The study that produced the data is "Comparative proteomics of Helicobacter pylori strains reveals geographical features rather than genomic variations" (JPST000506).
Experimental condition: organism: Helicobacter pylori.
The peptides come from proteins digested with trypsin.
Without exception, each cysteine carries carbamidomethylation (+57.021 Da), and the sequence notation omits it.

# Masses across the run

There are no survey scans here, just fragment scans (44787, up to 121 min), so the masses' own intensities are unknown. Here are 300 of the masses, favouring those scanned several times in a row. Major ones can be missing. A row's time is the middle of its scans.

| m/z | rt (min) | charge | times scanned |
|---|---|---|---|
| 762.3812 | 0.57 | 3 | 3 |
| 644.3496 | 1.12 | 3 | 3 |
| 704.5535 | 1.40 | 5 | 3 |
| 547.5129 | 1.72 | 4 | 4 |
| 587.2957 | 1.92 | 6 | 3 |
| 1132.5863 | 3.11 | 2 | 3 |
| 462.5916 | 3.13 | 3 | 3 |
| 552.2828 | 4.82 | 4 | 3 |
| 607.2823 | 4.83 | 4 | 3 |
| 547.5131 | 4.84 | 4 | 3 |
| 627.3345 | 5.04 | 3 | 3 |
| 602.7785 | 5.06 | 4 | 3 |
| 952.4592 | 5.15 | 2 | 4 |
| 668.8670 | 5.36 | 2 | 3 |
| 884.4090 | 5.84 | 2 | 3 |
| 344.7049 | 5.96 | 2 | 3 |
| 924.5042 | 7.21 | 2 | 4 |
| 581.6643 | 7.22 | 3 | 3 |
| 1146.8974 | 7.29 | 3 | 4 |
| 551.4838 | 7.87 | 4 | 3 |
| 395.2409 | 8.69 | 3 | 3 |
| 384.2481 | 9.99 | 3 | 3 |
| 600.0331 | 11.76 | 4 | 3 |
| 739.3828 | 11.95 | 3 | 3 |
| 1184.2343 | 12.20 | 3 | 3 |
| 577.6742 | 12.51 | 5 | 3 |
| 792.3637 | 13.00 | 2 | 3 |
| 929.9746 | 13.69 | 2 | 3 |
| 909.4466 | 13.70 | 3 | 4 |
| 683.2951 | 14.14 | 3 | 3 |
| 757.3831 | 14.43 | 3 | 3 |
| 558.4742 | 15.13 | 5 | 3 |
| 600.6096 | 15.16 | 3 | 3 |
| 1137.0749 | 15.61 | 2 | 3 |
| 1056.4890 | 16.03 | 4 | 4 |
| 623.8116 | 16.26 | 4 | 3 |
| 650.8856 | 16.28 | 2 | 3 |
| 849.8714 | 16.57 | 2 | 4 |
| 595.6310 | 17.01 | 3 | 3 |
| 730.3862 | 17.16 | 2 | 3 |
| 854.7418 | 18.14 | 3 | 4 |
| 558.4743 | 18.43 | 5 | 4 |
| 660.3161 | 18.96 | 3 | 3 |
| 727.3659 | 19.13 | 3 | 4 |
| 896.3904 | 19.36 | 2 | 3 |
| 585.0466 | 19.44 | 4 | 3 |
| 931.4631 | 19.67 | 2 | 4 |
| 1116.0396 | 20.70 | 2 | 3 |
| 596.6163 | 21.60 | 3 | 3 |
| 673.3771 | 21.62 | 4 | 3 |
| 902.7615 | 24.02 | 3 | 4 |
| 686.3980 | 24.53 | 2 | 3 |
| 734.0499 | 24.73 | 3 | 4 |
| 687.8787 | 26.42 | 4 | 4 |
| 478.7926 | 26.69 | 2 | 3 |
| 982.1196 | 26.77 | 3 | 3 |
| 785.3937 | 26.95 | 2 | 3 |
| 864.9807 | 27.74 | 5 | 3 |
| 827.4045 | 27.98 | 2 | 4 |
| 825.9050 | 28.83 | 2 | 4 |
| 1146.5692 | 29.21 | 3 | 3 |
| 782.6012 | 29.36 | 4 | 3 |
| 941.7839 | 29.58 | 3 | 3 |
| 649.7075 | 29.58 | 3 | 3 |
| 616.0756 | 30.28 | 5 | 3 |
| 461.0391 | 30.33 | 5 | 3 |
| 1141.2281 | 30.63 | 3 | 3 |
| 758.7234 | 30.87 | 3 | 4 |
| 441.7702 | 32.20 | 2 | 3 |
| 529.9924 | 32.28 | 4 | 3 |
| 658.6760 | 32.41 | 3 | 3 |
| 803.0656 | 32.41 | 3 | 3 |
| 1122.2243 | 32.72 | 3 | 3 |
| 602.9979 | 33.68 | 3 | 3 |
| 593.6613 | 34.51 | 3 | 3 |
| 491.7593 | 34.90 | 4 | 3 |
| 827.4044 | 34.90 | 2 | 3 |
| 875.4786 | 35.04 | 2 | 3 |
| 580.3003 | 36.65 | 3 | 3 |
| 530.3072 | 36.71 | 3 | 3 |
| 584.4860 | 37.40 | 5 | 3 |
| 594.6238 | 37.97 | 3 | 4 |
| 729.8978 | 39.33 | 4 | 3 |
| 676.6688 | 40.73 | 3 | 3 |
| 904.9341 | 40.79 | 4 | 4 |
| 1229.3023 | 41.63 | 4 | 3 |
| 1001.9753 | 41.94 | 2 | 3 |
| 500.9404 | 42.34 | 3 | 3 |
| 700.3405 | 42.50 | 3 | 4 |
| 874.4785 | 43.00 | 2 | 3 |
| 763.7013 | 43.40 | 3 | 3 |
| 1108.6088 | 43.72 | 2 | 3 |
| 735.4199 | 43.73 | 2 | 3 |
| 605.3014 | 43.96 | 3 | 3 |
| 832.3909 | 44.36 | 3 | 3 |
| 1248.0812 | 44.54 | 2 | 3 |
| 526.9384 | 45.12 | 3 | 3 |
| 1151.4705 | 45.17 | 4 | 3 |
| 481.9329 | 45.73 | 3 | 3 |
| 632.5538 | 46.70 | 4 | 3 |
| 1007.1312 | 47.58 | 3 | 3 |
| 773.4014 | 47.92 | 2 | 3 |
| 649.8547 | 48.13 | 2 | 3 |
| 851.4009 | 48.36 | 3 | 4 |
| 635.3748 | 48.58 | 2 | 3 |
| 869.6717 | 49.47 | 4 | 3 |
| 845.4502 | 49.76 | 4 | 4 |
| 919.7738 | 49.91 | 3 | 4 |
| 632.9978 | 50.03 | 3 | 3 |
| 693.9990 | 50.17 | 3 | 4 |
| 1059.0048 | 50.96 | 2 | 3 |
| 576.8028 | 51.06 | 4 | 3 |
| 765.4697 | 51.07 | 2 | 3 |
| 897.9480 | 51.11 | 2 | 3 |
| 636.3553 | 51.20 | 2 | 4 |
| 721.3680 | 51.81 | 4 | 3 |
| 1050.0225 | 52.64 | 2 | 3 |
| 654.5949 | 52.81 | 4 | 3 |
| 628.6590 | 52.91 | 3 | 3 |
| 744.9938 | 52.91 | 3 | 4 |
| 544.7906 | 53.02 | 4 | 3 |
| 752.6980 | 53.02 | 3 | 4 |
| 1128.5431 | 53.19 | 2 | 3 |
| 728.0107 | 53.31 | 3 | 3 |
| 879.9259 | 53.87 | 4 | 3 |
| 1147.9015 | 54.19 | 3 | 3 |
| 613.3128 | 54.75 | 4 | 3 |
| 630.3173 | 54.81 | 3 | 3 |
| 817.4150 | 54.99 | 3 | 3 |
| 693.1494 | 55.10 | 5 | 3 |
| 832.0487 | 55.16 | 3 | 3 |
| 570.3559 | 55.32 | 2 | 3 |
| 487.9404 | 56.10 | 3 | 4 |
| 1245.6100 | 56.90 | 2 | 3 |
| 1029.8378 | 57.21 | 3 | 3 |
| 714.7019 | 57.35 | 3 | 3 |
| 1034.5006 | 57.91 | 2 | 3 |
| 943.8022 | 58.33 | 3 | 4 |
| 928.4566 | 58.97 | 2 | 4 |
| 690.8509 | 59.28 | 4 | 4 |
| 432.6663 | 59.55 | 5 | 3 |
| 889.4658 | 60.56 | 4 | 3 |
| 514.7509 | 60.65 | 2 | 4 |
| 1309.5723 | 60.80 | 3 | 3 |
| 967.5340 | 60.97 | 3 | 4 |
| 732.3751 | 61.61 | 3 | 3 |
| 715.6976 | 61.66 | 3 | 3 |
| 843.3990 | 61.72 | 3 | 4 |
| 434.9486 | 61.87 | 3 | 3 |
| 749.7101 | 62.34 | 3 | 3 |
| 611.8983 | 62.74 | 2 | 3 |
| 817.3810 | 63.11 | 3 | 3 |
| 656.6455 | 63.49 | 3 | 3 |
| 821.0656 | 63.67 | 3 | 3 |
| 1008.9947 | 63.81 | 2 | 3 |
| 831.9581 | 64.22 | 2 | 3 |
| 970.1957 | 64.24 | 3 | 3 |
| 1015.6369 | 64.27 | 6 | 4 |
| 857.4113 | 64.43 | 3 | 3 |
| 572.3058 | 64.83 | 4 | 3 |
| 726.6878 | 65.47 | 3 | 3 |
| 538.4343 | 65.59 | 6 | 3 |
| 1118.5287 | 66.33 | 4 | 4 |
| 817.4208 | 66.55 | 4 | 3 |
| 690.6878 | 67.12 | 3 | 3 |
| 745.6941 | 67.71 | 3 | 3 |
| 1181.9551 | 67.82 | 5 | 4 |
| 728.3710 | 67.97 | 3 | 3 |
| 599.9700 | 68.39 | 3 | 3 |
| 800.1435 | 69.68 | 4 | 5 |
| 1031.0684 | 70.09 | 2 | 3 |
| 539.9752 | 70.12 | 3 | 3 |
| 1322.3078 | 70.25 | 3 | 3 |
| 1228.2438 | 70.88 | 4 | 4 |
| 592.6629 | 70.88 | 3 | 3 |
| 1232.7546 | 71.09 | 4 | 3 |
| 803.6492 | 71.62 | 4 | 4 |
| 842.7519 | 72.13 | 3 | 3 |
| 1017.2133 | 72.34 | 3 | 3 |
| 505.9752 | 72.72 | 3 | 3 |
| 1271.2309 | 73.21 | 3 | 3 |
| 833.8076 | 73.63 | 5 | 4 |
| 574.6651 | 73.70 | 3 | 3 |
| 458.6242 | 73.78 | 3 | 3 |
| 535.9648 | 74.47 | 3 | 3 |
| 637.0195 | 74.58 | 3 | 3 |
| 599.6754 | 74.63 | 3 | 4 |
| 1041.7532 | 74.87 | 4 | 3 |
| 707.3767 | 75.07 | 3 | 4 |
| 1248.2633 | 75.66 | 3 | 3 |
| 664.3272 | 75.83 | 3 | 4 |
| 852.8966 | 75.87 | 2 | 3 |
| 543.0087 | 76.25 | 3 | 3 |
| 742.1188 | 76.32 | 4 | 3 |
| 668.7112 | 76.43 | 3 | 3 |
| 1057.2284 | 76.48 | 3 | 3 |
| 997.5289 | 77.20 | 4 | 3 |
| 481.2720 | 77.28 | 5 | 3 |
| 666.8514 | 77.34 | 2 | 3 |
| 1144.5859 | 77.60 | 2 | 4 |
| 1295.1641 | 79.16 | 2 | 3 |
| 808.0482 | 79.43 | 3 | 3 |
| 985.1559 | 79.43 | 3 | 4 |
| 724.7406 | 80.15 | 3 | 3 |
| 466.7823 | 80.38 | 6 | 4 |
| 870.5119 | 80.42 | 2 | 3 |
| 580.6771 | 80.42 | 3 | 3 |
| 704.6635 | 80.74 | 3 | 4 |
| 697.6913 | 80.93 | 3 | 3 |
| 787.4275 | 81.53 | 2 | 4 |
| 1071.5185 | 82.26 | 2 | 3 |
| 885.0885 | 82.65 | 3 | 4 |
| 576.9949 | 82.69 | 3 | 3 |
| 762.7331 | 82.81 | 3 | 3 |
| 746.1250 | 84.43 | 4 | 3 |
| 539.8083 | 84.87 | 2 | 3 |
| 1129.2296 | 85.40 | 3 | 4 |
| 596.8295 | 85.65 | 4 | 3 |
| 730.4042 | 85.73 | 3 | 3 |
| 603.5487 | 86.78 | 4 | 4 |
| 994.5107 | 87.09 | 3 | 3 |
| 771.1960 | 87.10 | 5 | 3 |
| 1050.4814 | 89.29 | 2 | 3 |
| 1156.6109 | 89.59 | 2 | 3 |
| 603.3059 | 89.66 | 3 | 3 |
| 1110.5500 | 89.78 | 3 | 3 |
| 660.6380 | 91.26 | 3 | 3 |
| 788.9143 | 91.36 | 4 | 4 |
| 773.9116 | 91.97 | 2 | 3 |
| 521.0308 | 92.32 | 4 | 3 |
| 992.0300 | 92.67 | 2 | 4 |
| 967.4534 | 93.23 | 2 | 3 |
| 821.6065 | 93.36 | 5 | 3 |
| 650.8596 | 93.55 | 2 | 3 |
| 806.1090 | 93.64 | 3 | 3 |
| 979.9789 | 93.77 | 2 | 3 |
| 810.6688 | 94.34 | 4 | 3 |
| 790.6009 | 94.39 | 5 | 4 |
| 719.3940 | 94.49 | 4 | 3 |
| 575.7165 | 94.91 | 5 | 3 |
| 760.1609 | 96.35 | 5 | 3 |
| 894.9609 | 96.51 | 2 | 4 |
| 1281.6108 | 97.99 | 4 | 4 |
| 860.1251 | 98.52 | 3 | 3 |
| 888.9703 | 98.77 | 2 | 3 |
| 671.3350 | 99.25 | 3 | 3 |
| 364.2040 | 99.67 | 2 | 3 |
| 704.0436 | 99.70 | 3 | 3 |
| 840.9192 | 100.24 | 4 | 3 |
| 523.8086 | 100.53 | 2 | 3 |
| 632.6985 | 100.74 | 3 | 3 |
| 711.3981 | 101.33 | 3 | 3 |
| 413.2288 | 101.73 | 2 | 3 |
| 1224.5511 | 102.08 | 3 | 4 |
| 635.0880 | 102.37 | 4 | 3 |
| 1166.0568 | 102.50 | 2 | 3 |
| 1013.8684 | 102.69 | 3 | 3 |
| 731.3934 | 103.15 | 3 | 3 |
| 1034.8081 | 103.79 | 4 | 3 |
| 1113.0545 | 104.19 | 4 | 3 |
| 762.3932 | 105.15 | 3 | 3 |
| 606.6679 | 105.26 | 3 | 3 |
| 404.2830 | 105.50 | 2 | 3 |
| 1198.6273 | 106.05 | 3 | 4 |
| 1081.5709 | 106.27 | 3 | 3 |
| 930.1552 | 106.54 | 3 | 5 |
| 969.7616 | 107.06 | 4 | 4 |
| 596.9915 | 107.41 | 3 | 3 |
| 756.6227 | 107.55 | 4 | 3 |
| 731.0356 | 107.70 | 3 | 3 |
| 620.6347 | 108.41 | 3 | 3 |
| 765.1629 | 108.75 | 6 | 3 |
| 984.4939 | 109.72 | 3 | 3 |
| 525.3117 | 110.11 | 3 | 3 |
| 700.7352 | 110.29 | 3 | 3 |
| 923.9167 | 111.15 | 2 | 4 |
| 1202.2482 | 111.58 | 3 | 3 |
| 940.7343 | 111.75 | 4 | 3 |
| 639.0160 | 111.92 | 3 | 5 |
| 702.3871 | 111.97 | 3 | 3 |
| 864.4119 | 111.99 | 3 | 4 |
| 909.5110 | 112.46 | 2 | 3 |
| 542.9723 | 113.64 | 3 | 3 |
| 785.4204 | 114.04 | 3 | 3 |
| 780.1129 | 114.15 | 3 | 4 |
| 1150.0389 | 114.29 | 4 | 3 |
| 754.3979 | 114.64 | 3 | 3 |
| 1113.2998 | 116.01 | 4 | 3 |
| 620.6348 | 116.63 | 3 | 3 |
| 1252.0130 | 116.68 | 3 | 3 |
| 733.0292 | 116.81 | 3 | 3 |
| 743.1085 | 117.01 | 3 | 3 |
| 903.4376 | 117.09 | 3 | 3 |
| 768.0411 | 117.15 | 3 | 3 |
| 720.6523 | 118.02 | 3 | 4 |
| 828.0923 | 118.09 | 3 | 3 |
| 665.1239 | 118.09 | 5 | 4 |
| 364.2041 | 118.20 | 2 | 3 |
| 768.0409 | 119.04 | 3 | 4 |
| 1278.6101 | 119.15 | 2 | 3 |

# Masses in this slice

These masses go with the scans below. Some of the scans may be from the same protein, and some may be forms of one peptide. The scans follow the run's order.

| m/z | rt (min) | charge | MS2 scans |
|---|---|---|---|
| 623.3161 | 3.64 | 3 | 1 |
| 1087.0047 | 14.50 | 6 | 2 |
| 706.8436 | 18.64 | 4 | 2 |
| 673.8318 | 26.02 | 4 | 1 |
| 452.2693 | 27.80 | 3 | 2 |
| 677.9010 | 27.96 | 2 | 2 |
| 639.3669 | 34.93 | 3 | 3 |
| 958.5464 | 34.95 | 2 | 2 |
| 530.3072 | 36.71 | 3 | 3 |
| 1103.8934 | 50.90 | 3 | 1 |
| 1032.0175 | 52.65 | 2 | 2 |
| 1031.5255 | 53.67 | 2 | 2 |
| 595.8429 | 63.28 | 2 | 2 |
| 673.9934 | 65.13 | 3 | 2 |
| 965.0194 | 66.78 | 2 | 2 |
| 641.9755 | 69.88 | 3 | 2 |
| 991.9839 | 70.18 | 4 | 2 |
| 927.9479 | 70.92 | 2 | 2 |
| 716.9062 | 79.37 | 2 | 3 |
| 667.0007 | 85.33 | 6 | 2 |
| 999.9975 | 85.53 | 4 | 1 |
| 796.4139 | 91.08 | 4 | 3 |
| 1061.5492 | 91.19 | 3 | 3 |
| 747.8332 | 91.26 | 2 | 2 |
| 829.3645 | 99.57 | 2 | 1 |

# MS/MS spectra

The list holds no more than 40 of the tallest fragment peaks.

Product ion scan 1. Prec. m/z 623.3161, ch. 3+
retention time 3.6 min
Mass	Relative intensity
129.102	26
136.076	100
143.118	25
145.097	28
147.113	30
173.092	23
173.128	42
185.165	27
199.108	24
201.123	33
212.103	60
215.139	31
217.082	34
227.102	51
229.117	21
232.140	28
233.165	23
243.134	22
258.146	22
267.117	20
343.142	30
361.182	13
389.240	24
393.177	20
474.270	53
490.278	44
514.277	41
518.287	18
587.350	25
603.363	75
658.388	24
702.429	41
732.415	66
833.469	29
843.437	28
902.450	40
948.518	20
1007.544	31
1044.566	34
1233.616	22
Proposed sequence: ATYGIEPEFQTIEIEK (99%)
Protein: site-specific DNA-methyltransferase (adenine-specific) (F7218_02165, A0A7K1NZ49)
Peak annotations:
y1-H2O: 129.102
imm. Y: 136.076
a2: 145.097
y1: 147.113
b2: 173.092
y2-H2O: 258.146
y3: 389.240
b4: 393.177
y4: 518.287
y6: 732.415
y8: 1007.544

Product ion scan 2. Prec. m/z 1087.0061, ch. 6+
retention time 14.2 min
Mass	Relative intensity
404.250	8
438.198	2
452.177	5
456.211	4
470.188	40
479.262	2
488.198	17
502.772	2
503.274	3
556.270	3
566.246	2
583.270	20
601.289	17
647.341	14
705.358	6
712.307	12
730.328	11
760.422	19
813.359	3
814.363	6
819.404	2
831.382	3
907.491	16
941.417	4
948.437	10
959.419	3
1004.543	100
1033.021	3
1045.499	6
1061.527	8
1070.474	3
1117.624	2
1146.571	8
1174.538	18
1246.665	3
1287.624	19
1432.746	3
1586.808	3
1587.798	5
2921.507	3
Proposed sequence: unassigned

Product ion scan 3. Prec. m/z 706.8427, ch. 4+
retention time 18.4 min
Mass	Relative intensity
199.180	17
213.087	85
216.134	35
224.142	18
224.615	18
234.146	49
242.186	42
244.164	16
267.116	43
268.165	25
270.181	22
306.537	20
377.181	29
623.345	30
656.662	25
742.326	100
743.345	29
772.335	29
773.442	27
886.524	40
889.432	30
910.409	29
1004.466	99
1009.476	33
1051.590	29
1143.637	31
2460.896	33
Proposed sequence: unassigned

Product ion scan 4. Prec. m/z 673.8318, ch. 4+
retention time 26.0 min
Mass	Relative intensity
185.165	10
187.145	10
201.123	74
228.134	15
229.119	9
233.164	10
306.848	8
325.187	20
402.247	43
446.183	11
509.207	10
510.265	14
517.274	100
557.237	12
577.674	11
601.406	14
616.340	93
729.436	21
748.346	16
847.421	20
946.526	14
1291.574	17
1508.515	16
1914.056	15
Proposed sequence: DLADEYRGSFHPSNFQVLVN(deam)GGIR (90%)
Protein: Uncharacterized protein (BIZ48_00040, A0A086RS75)
Peak annotations:
a2: 201.123
internal QV: 228.134
b2: 229.119
y4: 402.247
y5: 517.274
y6: 616.340
y7: 729.436
b11: 1291.574

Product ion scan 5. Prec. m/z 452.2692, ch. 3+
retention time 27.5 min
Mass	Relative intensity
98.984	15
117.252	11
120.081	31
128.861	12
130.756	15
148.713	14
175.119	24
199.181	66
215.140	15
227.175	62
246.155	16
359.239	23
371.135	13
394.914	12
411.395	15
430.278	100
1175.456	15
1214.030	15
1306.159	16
Proposed sequence: ILIIEDDLALAR (90%)
Protein: OriC activity response regulator (HK440_03015, A0A2T6NZ40)
Peak annotations:
y1: 175.119
a2: 199.181
b2: 227.175
y2: 246.155
y3: 359.239
y4: 430.278

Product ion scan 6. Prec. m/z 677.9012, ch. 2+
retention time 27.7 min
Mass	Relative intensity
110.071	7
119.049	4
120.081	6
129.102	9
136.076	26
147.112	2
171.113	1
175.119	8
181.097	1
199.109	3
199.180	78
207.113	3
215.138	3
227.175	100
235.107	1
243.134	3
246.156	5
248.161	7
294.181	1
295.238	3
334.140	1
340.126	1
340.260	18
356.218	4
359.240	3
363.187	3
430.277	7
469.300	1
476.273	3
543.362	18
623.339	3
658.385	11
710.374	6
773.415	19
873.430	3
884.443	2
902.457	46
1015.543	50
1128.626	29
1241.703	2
Same neutral mass as scan 5, in a different charge state and at about the same time. Recurring here: that scan's b2, y1, y2, y3 and y4.
Proposed sequence: ILIIEDDLALAR (99%)
Protein: OriC activity response regulator (HK440_03015, A0A2T6NZ40)
Peak annotations:
y1: 175.119
a2: 199.180
internal IE-CO: 215.138
b2: 227.175
internal IE: 243.134
y2: 246.156
b3: 340.260
internal IIE: 356.218
y3: 359.240
y4: 430.277
internal LIIE: 469.300
y5: 543.362
y6: 658.385
y7: 773.415
y8-H2O: 884.443
y8: 902.457
y9: 1015.543
y10: 1128.626
y11: 1241.703

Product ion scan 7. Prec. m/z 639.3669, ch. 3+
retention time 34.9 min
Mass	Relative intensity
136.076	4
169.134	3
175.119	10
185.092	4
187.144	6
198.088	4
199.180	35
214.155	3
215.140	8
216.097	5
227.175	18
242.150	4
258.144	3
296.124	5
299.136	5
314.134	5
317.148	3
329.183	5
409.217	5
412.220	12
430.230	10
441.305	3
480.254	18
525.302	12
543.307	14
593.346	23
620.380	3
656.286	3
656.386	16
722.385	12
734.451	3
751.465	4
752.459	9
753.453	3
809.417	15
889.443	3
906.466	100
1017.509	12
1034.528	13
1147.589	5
Proposed sequence: IILTNTLIQPSEIAAYR (99%)
Protein: site-specific DNA-methyltransferase (adenine-specific) (F7218_02165, A0A7K1NZ49)
Peak annotations:
imm. Y: 136.076
y1: 175.119
internal PS: 185.092
internal LT-CO: 187.144
internal TN-H2O: 198.088
a2: 199.180
internal IQ-CO: 214.155
internal LT: 215.140
internal TN: 216.097
b2: 227.175
internal IQ: 242.150
internal PSE-H2O: 296.124
internal TNT-H2O: 299.136
internal PSE: 314.134
internal TNT: 317.148
internal LTN: 329.183
y3: 409.217
internal LTNT: 430.230
b4: 441.305
y4: 480.254
y5: 593.346
b6: 656.386
y6: 722.385
b7-H2O: 751.465
b7-NH3: 752.459
b7-NH3 iso1: 753.453
y7: 809.417
y8-NH3: 889.443
y8: 906.466
y9-NH3: 1017.509
y9: 1034.528
y10: 1147.589

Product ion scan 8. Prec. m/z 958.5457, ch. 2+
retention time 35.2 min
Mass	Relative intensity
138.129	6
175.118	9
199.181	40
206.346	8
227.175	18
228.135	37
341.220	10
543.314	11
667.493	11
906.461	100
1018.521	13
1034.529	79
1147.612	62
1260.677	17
Same neutral mass as scan 7, in a different charge state and at about the same time. Shared peaks include scan 7's b2, y1, y8, y9 and y10.
Proposed sequence: IILTNTLIQPSEIAAYR (90%)
Protein: site-specific DNA-methyltransferase (adenine-specific) (F7218_02165, A0A7K1NZ49)
Peak annotations:
y1: 175.118
a2: 199.181
b2: 227.175
y8: 906.461
y9: 1034.529
y10: 1147.612
y11: 1260.677

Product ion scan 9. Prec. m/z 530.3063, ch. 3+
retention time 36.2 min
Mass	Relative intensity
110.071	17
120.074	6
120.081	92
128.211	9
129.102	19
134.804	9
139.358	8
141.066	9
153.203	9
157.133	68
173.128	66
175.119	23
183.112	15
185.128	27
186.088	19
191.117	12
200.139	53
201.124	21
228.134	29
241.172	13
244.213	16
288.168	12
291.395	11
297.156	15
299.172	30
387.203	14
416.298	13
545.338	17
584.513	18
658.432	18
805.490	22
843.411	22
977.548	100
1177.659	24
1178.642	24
Proposed sequence: LANLSLGDFIEIKR (99%)
Protein: DUF2443 domain-containing protein (B0X64_07690, A0A024CAU4)
Peak annotations:
imm. F: 120.081
a2: 157.133
internal LS-CO: 173.128
y1: 175.119
internal LS-H2O: 183.112
b2: 185.128
internal AN: 186.088
y3-NH3++: 200.139
internal LS: 201.124
internal NL: 228.134
b3: 299.172
y3: 416.298
y4: 545.338
y5: 658.432
y6: 805.490
y8: 977.548
y10: 1177.659

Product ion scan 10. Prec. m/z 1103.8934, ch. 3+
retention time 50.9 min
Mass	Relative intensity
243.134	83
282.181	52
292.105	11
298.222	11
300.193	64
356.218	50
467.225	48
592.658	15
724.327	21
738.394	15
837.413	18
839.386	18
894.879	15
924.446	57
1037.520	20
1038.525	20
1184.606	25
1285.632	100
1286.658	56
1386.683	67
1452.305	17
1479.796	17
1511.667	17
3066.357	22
Proposed sequence: IVSIECGNKPLSLFNNHTTFLSIQEYER (90%)
Protein: OriC activity response regulator (HK440_03015, A0A2T6NZ40)
Peak annotations:
internal IE: 243.134
b3-H2O: 282.181
b3: 300.193
y3: 467.225
y5: 724.327
y6: 837.413
y7: 924.446
y8: 1037.520
y8 iso1: 1038.525
y9: 1184.606
y10: 1285.632
y11: 1386.683

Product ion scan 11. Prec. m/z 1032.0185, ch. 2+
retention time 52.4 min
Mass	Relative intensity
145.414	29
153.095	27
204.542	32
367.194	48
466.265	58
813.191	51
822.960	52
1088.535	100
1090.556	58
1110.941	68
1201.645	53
Proposed sequence: GLSNQQYAIN(deam)GFGFVVGYK (80%)
Protein: Uncharacterized protein (BIZ48_00040, A0A086RS75), if the peptide is right
Peak annotations:
y3: 367.194
y4: 466.265
y10: 1088.535
b10: 1090.556
y11: 1201.645

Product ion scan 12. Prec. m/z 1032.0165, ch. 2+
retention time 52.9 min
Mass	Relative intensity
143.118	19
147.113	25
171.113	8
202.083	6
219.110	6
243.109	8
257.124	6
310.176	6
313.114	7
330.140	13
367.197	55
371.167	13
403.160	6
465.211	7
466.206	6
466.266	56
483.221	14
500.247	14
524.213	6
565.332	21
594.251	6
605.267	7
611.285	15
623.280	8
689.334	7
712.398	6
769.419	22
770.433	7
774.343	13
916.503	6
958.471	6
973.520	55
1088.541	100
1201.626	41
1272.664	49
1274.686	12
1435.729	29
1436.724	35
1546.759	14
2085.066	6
Proposed sequence: GLSNQQYAIN(deam)GFGFVVGYK (99%)
Protein: Uncharacterized protein (BIZ48_00040, A0A086RS75)
Peak annotations:
a2: 143.118
y1: 147.113
b2: 171.113
internal SN: 202.083
internal NQ: 243.109
internal QQ: 257.124
y2: 310.176
internal SNQ: 330.140
y3: 367.197
internal NQQ: 371.167
y4: 466.266
b5-NH3: 483.221
b5: 500.247
y5: 565.332
y6: 712.398
y7: 769.419
y7 iso1: 770.433
b7-NH3: 774.343
b9-NH3: 958.471
y9: 973.520
y10: 1088.541
y11: 1201.626
y12: 1272.664
y13: 1435.729
y13 iso1: 1436.724
y14-NH3: 1546.759

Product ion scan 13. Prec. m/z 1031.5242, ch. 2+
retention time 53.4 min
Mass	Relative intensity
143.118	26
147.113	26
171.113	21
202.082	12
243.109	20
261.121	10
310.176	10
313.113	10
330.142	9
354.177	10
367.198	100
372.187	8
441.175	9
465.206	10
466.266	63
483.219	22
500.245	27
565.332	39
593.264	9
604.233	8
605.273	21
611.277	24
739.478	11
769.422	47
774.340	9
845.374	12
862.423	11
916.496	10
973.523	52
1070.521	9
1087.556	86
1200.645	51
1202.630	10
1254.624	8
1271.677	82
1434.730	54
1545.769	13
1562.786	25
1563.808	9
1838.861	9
Against scan 12, the neutral mass is about 0.98 Da lighter. The peaks in common include scan 12's b5, y1, y2, y3, y4, y5, y7 and y9. Moved by the same mass: that scan's y10 to 1087.556, y11 to 1200.645, y12 to 1271.677, y13 to 1434.730.
Proposed sequence: GLSNQQYAINGFGFVVGYK (99%)
Protein: Uncharacterized protein (BIZ48_00040, A0A086RS75)
Peak annotations:
a2: 143.118
y1: 147.113
b2: 171.113
internal SN: 202.082
internal NQ: 243.109
y2: 310.176
internal SNQ: 330.142
b4-H2O: 354.177
y3: 367.198
b4: 372.187
y4: 466.266
b5-NH3: 483.219
b5: 500.245
y5: 565.332
b6-NH3: 611.277
y7: 769.422
b7-NH3: 774.340
b8-NH3: 845.374
y8: 916.496
y9: 973.523
y10-NH3: 1070.521
y10: 1087.556
y11: 1200.645
y12: 1271.677
y13: 1434.730
y14-NH3: 1545.769
y14: 1562.786
y14 iso1: 1563.808

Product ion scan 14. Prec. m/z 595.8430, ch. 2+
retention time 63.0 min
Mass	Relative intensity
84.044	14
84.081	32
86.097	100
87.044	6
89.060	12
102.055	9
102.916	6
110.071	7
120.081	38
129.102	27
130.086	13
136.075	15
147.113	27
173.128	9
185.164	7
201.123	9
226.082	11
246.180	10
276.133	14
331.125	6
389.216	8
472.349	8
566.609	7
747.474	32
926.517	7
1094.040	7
Proposed sequence: ENSLFQLLVK (99%)
Protein: Outer membrane protein (B0X56_07625, A0ABD6QVE6)
Peak annotations:
imm. E-H2O: 84.044
imm. K-NH3: 84.081
imm. L/I: 86.097
a1: 102.055
imm. F: 120.081
y1-H2O: 129.102
y1-NH3: 130.086
y1: 147.113
internal SL-CO: 173.128
internal SL: 201.123
b2-H2O: 226.082
y2: 246.180
internal FQ: 276.133
b3: 331.125
internal LFQ: 389.216
y4: 472.349
y6: 747.474

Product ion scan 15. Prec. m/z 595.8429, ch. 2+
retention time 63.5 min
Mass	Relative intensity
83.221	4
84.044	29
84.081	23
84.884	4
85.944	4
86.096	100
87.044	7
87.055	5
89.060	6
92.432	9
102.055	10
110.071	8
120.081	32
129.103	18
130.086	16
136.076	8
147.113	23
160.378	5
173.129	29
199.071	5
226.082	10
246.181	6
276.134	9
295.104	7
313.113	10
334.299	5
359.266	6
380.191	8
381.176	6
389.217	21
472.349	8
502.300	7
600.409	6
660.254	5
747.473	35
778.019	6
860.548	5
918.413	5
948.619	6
Same precursor as scan 14. The peaks in common include that scan's y1, y2, y4 and y6.
Proposed sequence: ENSLFQLLVK (99%)
Protein: Outer membrane protein (B0X56_07625, A0ABD6QVE6)
Peak annotations:
imm. E-H2O: 84.044
imm. K-NH3: 84.081
imm. L/I: 86.096
imm. N: 87.055
a1: 102.055
imm. F: 120.081
y1-H2O: 129.103
y1-NH3: 130.086
y1: 147.113
b2-H2O: 226.082
y2: 246.181
internal FQ: 276.134
b3-H2O: 313.113
y3: 359.266
internal LFQ: 389.217
y4: 472.349
internal LFQL: 502.300
y5: 600.409
y6: 747.473

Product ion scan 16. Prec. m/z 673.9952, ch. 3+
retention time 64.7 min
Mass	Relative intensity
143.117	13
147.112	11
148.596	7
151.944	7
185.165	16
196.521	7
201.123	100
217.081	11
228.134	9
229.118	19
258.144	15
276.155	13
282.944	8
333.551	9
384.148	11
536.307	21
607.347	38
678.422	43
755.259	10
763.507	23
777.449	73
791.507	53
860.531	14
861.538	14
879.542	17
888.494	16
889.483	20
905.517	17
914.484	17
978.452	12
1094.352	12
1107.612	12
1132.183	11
Proposed sequence: no confident match

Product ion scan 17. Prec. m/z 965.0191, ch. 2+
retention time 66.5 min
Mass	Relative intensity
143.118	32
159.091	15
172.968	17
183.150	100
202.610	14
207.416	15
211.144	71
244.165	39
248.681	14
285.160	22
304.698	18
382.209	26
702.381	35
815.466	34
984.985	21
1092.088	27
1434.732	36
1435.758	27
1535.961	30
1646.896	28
Proposed sequence: GLNPIFETELLNAQEIK (90%)
Protein: site-specific DNA-methyltransferase (adenine-specific) (F7218_02165, A0A7K1NZ49)
Peak annotations:
a2: 143.118
b3: 285.160
b4: 382.209
y6: 702.381
y7: 815.466
y12: 1434.732
y12 iso1: 1435.758

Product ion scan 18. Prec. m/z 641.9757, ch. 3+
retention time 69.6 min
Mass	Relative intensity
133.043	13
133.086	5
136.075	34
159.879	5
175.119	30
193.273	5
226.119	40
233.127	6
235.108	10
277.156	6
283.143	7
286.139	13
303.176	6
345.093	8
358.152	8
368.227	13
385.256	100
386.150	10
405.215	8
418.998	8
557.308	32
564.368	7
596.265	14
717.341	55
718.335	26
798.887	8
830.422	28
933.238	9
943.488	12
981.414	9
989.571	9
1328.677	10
Proposed sequence: IGDFYPQCLLCGDPLR (99%)
Protein: Purine nucleoside phosphorylase DeoD-type (deoD, P56463)
Peak annotations:
imm. C(cam): 133.043
imm. Y: 136.075
y1: 175.119
internal PQ: 226.119
b3: 286.139
y3-NH3: 368.227
y3: 385.256
internal PQC: 386.150
y5: 557.308
b5: 596.265
y6: 717.341
y6 iso1: 718.335
y7: 830.422
y8: 943.488
b8: 981.414
y11: 1328.677

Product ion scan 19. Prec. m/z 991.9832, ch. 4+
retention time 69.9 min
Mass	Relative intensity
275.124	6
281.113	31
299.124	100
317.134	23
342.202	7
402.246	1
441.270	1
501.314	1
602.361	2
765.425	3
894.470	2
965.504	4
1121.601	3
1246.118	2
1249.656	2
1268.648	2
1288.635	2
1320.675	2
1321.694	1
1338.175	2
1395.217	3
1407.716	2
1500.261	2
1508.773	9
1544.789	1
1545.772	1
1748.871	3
Proposed sequence: no reliable match

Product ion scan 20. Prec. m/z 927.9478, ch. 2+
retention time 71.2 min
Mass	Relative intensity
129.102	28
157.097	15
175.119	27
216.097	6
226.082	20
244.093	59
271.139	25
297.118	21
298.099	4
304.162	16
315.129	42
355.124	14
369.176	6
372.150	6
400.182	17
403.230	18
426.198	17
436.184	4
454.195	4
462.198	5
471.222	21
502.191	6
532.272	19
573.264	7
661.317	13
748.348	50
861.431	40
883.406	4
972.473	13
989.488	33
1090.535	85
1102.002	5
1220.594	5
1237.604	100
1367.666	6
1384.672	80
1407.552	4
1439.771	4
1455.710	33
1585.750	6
Proposed sequence: GVNEAFFTQLSEEVER (99%)
Protein: DUF2443 domain-containing protein (B0X64_07690, A0A024CAU4)
Peak annotations:
a2: 129.102
b2: 157.097
y1: 175.119
internal NE-CO: 216.097
internal NE-H2O: 226.082
internal NE: 244.093
b3: 271.139
internal NEA-H2O: 297.118
y2: 304.162
internal NEA: 315.129
b4: 400.182
y3: 403.230
b5-NH3: 454.195
internal NEAF: 462.198
b5: 471.222
y4: 532.272
y5: 661.317
y6: 748.348
y7: 861.431
y8: 989.488
y9: 1090.535
y10: 1237.604
y11: 1384.672
y12: 1455.710

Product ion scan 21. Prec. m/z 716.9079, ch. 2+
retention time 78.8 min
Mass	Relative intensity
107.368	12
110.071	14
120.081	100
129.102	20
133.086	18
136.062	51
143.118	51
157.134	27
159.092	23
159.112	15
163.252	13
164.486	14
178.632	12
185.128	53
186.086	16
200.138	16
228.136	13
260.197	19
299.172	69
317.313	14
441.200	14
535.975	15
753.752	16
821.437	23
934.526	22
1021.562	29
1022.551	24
Against scan 9, this peptide measures about 156.10 Da lighter. The peaks in common include that scan's b2 and b3. Moved by the same mass: scan 9's y3 to 260.197 (y2 here), y8 to 821.437 (y7 here), y10 to 1021.562 (y9 here).
Proposed sequence: LANLSLGDFIEIK (99%)
Protein: DUF2443 domain-containing protein (B0X64_07690, A0A024CAU4)
Peak annotations:
imm. F: 120.081
y1-H2O: 129.102
a2: 157.134
b2: 185.128
internal AN: 186.086
internal NL-CO: 200.138
internal NL: 228.136
y2: 260.197
b3: 299.172
y7: 821.437
y8: 934.526
y9: 1021.562
y9 iso1: 1022.551

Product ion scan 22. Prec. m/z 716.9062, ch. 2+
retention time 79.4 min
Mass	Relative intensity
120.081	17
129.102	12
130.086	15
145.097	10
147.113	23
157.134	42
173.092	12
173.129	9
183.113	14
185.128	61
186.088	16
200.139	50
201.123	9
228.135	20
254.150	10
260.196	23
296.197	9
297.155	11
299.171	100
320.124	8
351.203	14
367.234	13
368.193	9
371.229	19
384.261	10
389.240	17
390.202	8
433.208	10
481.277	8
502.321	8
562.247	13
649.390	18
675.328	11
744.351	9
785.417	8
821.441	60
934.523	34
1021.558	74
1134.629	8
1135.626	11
Same precursor as scan 21. The peaks in common include scan 21's b2, b3, y2, y7, y8 and y9.
Proposed sequence: LANLSLGDFIEIK (99%)
Protein: DUF2443 domain-containing protein (B0X64_07690, A0A024CAU4)
Peak annotations:
imm. F: 120.081
y1-H2O: 129.102
y1-NH3: 130.086
y1: 147.113
a2: 157.134
internal LS-CO: 173.129
internal LS-H2O: 183.113
b2: 185.128
internal AN: 186.088
internal NL-CO: 200.139
internal LS: 201.123
internal NL: 228.135
y2: 260.196
b3: 299.171
internal GDF: 320.124
y3-H2O: 371.229
y3: 389.240
internal FIE: 390.202
internal LGDF: 433.208
b5-H2O: 481.277
y4: 502.321
y5: 649.390
y7: 821.441
y8: 934.523
y9: 1021.558
y10: 1134.629
y10 iso1: 1135.626

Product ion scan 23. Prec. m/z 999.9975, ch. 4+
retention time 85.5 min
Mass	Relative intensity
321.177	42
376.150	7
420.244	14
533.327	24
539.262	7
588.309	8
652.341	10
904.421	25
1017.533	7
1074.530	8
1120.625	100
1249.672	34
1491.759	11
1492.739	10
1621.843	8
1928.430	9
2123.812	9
Proposed sequence: SISHNLHDLGHFCEIISSISEENKEPYDVILVSSK (90%)
Protein: OriC activity response regulator (HK440_03015, A0A2T6NZ40)
Peak annotations:
y3: 321.177
internal PYD: 376.150
y4: 420.244
y5: 533.327
b5: 539.262
internal PYDVI: 588.309
b6: 652.341
b8: 904.421
b9: 1017.533
b10: 1074.530
y10: 1120.625
y11: 1249.672

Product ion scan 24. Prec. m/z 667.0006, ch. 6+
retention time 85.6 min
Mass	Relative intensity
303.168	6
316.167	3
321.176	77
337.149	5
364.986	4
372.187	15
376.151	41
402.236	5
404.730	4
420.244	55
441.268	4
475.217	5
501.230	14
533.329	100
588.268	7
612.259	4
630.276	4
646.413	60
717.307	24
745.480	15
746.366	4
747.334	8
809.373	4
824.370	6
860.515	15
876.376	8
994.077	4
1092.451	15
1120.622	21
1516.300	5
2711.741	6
The same neutral mass as scan 23, at another charge and at about the same time. The peaks in common include scan 23's y3, y4, y5 and y10.
Proposed sequence: SISHNLHDLGHFCEIISSISEENKEPYDVILVSSK (90%)
Protein: OriC activity response regulator (HK440_03015, A0A2T6NZ40)
Peak annotations:
y3-H2O: 303.168
y3: 321.176
internal ENK: 372.187
internal PYD: 376.151
y4-H2O: 402.236
y4: 420.244
internal DVIL: 441.268
internal PYDV: 475.217
internal EENK: 501.230
y5: 533.329
y6: 646.413
y7: 745.480
b14++: 824.370
y8: 860.515
y10: 1120.622

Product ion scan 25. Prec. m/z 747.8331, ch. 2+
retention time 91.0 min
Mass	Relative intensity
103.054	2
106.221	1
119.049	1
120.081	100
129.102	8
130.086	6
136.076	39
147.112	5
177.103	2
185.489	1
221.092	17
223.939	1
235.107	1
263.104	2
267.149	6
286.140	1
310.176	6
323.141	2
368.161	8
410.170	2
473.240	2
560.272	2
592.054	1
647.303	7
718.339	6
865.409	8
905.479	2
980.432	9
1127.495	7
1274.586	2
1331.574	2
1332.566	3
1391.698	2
Proposed sequence: YGFFDFASSYYK (99%)
Protein: Uncharacterized protein (BIZ48_00040, A0A086RS75)
Peak annotations:
imm. F: 120.081
y1-H2O: 129.102
y1-NH3: 130.086
imm. Y: 136.076
y1: 147.112
b2: 221.092
internal FD-CO: 235.107
internal FD: 263.104
y2: 310.176
b3: 368.161
internal FFD: 410.170
y3: 473.240
y4: 560.272
y5: 647.303
y6: 718.339
y7: 865.409
y8: 980.432
y9: 1127.495
y10: 1274.586

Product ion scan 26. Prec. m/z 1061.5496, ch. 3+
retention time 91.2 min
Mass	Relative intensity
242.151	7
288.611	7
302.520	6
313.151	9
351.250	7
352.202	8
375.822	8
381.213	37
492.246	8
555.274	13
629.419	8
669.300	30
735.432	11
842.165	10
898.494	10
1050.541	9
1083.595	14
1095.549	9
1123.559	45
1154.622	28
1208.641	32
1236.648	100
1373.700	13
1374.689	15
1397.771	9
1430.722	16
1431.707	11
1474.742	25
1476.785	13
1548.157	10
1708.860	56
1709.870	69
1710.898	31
Proposed sequence: DFSYRPPFIIHTPSQELANAYLLQYAK (90%)
Protein: OriC activity response regulator (HK440_03015, A0A2T6NZ40)
Peak annotations:
internal LQ: 242.151
internal PSQ: 313.151
internal IHT: 352.202
y3: 381.213
y4-NH3: 492.246
internal PSQEL: 555.274
b5: 669.300
y6: 735.432
y7: 898.494
b18++: 1050.541
y9: 1083.595
a9: 1095.549
b9: 1123.559
y10: 1154.622
a10: 1208.641
b10: 1236.648
b11: 1373.700
b11 iso1: 1374.689
b12: 1474.742
y15: 1708.860
y15 iso1: 1709.870
y15 iso2: 1710.898

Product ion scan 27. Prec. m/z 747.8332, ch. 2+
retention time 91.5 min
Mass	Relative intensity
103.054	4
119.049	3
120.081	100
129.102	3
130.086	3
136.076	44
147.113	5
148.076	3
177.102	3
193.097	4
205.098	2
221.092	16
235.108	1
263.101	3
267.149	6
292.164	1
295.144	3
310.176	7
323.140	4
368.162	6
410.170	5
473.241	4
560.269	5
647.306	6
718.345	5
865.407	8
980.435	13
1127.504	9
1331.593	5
Same precursor as scan 25. Shared peaks include scan 25's y2, y3, y4, y5, y6, y7, y8 and y9.
Proposed sequence: YGFFDFASSYYK (99%)
Protein: Uncharacterized protein (BIZ48_00040, A0A086RS75)
Peak annotations:
imm. F: 120.081
y1-H2O: 129.102
y1-NH3: 130.086
imm. Y: 136.076
y1: 147.113
internal GF-CO: 177.102
a2: 193.097
internal GF: 205.098
b2: 221.092
internal FD-CO: 235.108
internal FD: 263.101
internal FF-CO: 267.149
y2-H2O: 292.164
internal FF: 295.144
y2: 310.176
b3: 368.162
internal FFD: 410.170
y3: 473.241
y4: 560.269
y5: 647.306
y6: 718.345
y7: 865.407
y8: 980.435
y9: 1127.504
y11: 1331.593

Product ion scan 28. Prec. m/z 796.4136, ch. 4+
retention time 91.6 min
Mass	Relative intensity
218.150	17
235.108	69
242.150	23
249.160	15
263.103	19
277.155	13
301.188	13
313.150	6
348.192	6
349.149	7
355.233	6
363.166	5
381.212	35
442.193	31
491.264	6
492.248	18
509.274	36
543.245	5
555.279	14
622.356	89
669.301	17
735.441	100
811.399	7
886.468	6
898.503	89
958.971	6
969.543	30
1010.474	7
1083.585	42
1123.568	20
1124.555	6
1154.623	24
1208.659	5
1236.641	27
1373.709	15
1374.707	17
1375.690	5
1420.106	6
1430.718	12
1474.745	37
Same neutral mass as scan 26, at another charge and at about the same time. Shared peaks include that scan's b10, b11, b12, y3, y6, y7, y9 and y10.
Proposed sequence: DFSYRPPFIIHTPSQELANAYLLQYAK (99%)
Protein: OriC activity response regulator (HK440_03015, A0A2T6NZ40)
Peak annotations:
y2: 218.150
a2: 235.108
internal LQ: 242.150
internal YL-CO: 249.160
b2: 263.103
internal YL: 277.155
internal PSQ: 313.150
internal AYL: 348.192
internal NAY: 349.149
internal LLQ: 355.233
internal QYA: 363.166
y3: 381.212
internal PSQE: 442.193
y4-H2O: 491.264
y4: 509.274
internal PSQEL: 555.279
y5: 622.356
b5: 669.301
y6: 735.441
y7: 898.503
y8: 969.543
b8: 1010.474
y9: 1083.585
b9: 1123.568
b9 iso1: 1124.555
y10: 1154.623
a10: 1208.659
b10: 1236.641
b11: 1373.709
b11 iso1: 1374.707
b11 iso2: 1375.690
b12: 1474.745

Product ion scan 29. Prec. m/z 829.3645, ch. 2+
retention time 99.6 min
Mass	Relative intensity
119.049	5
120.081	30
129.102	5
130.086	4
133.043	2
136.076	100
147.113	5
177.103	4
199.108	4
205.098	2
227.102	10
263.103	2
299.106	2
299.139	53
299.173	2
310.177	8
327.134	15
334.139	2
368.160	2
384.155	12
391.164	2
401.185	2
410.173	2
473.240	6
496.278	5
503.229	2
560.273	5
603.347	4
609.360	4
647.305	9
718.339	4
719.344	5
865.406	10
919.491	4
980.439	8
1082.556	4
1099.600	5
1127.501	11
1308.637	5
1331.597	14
Compared with scan 27, this peptide measures about 163.06 Da heavier. Shared peaks include that scan's y3, y4, y5, y6, y7, y8, y9 and y11. Shifted by that mass: that scan's b2 to 384.155 (b3 here).
Proposed sequence: YYGFFDFASSYYK (99%)
Protein: Uncharacterized protein (BIZ48_00040, A0A086RS75)
Peak annotations:
imm. F: 120.081
y1-H2O: 129.102
y1-NH3: 130.086
imm. Y: 136.076
y1: 147.113
internal GF-CO: 177.103
internal GF: 205.098
internal FD: 263.103
a2: 299.139
y2: 310.177
b2: 327.134
internal DFA: 334.139
internal YGF: 368.160
b3: 384.155
internal FFD: 410.173
y3: 473.240
y4: 560.273
y5: 647.305
y6: 718.339
y7: 865.406
y8: 980.439
y9: 1127.501
y11: 1331.597

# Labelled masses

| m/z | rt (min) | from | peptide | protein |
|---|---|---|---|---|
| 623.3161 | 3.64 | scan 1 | ATYGIEPEFQTIEIEK | site-specific DNA-methyltransferase (adenine-specific) (A0A7K1NZ49) |
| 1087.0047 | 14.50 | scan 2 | unknown | - |
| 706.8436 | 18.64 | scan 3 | unknown | - |
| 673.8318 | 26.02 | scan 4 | DLADEYRGSFHPSNFQVLVN(deam)GGIR | Uncharacterized protein (A0A086RS75) |
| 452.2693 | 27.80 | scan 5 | ILIIEDDLALAR | OriC activity response regulator (A0A2T6NZ40) |
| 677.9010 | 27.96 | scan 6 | ILIIEDDLALAR | OriC activity response regulator (A0A2T6NZ40) |
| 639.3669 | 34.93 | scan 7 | IILTNTLIQPSEIAAYR | site-specific DNA-methyltransferase (adenine-specific) (A0A7K1NZ49) |
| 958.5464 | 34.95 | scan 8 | IILTNTLIQPSEIAAYR | site-specific DNA-methyltransferase (adenine-specific) (A0A7K1NZ49) |
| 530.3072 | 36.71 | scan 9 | LANLSLGDFIEIKR | DUF2443 domain-containing protein (A0A024CAU4) |
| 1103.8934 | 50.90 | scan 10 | IVSIECGNKPLSLFNNHTTFLSIQEYER | OriC activity response regulator (A0A2T6NZ40) |
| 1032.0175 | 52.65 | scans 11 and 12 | GLSNQQYAIN(deam)GFGFVVGYK | Uncharacterized protein (A0A086RS75) |
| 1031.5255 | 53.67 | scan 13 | GLSNQQYAINGFGFVVGYK | Uncharacterized protein (A0A086RS75) |
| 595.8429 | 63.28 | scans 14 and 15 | ENSLFQLLVK | Outer membrane protein (A0ABD6QVE6) |
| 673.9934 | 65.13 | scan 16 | unknown | - |
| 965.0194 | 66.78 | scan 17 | GLNPIFETELLNAQEIK | site-specific DNA-methyltransferase (adenine-specific) (A0A7K1NZ49) |
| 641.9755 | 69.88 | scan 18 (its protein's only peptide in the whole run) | IGDFYPQCLLCGDPLR | deoD (rests on one peptide) |
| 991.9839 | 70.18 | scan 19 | unknown | - |
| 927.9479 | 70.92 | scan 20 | GVNEAFFTQLSEEVER | DUF2443 domain-containing protein (A0A024CAU4) |
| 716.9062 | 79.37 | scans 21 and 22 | LANLSLGDFIEIK | DUF2443 domain-containing protein (A0A024CAU4) |
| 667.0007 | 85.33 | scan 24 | SISHNLHDLGHFCEIISSISEENKEPYDVILVSSK | OriC activity response regulator (A0A2T6NZ40) |
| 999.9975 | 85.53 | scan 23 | SISHNLHDLGHFCEIISSISEENKEPYDVILVSSK | OriC activity response regulator (A0A2T6NZ40) |
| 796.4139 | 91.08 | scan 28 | DFSYRPPFIIHTPSQELANAYLLQYAK | OriC activity response regulator (A0A2T6NZ40) |
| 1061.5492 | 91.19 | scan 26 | DFSYRPPFIIHTPSQELANAYLLQYAK | OriC activity response regulator (A0A2T6NZ40) |
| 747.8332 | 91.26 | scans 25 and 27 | YGFFDFASSYYK | Uncharacterized protein (A0A086RS75) |
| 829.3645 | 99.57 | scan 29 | YYGFFDFASSYYK | Uncharacterized protein (A0A086RS75) |

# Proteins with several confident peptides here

- Scans 1, 7, 8 and 17: 3 peptides of site-specific DNA-methyltransferase (adenine-specific) (F7218_02165, A0A7K1NZ49). These scans cover residues 436-469 and 499-514 of its 797 residues.
- Scans 4, 12, 13, 25, 27 and 29: 4 peptides of Uncharacterized protein (BIZ48_00040, A0A086RS75). These scans cover residues 102-120, 133-145 and 210-233 of its 286 residues. Scan 11 may belong here too.
- Scans 5, 6, 10, 23, 24, 26 and 28: 4 peptides of OriC activity response regulator (HK440_03015, A0A2T6NZ40). These scans cover residues 3-49, 137-163 and 233-260 of its 298 residues.
- Scans 9, 20, 21 and 22: 3 peptides of DUF2443 domain-containing protein (B0X64_07690, A0A024CAU4). These scans cover residues 25-38 and 46-61 of its 79 residues.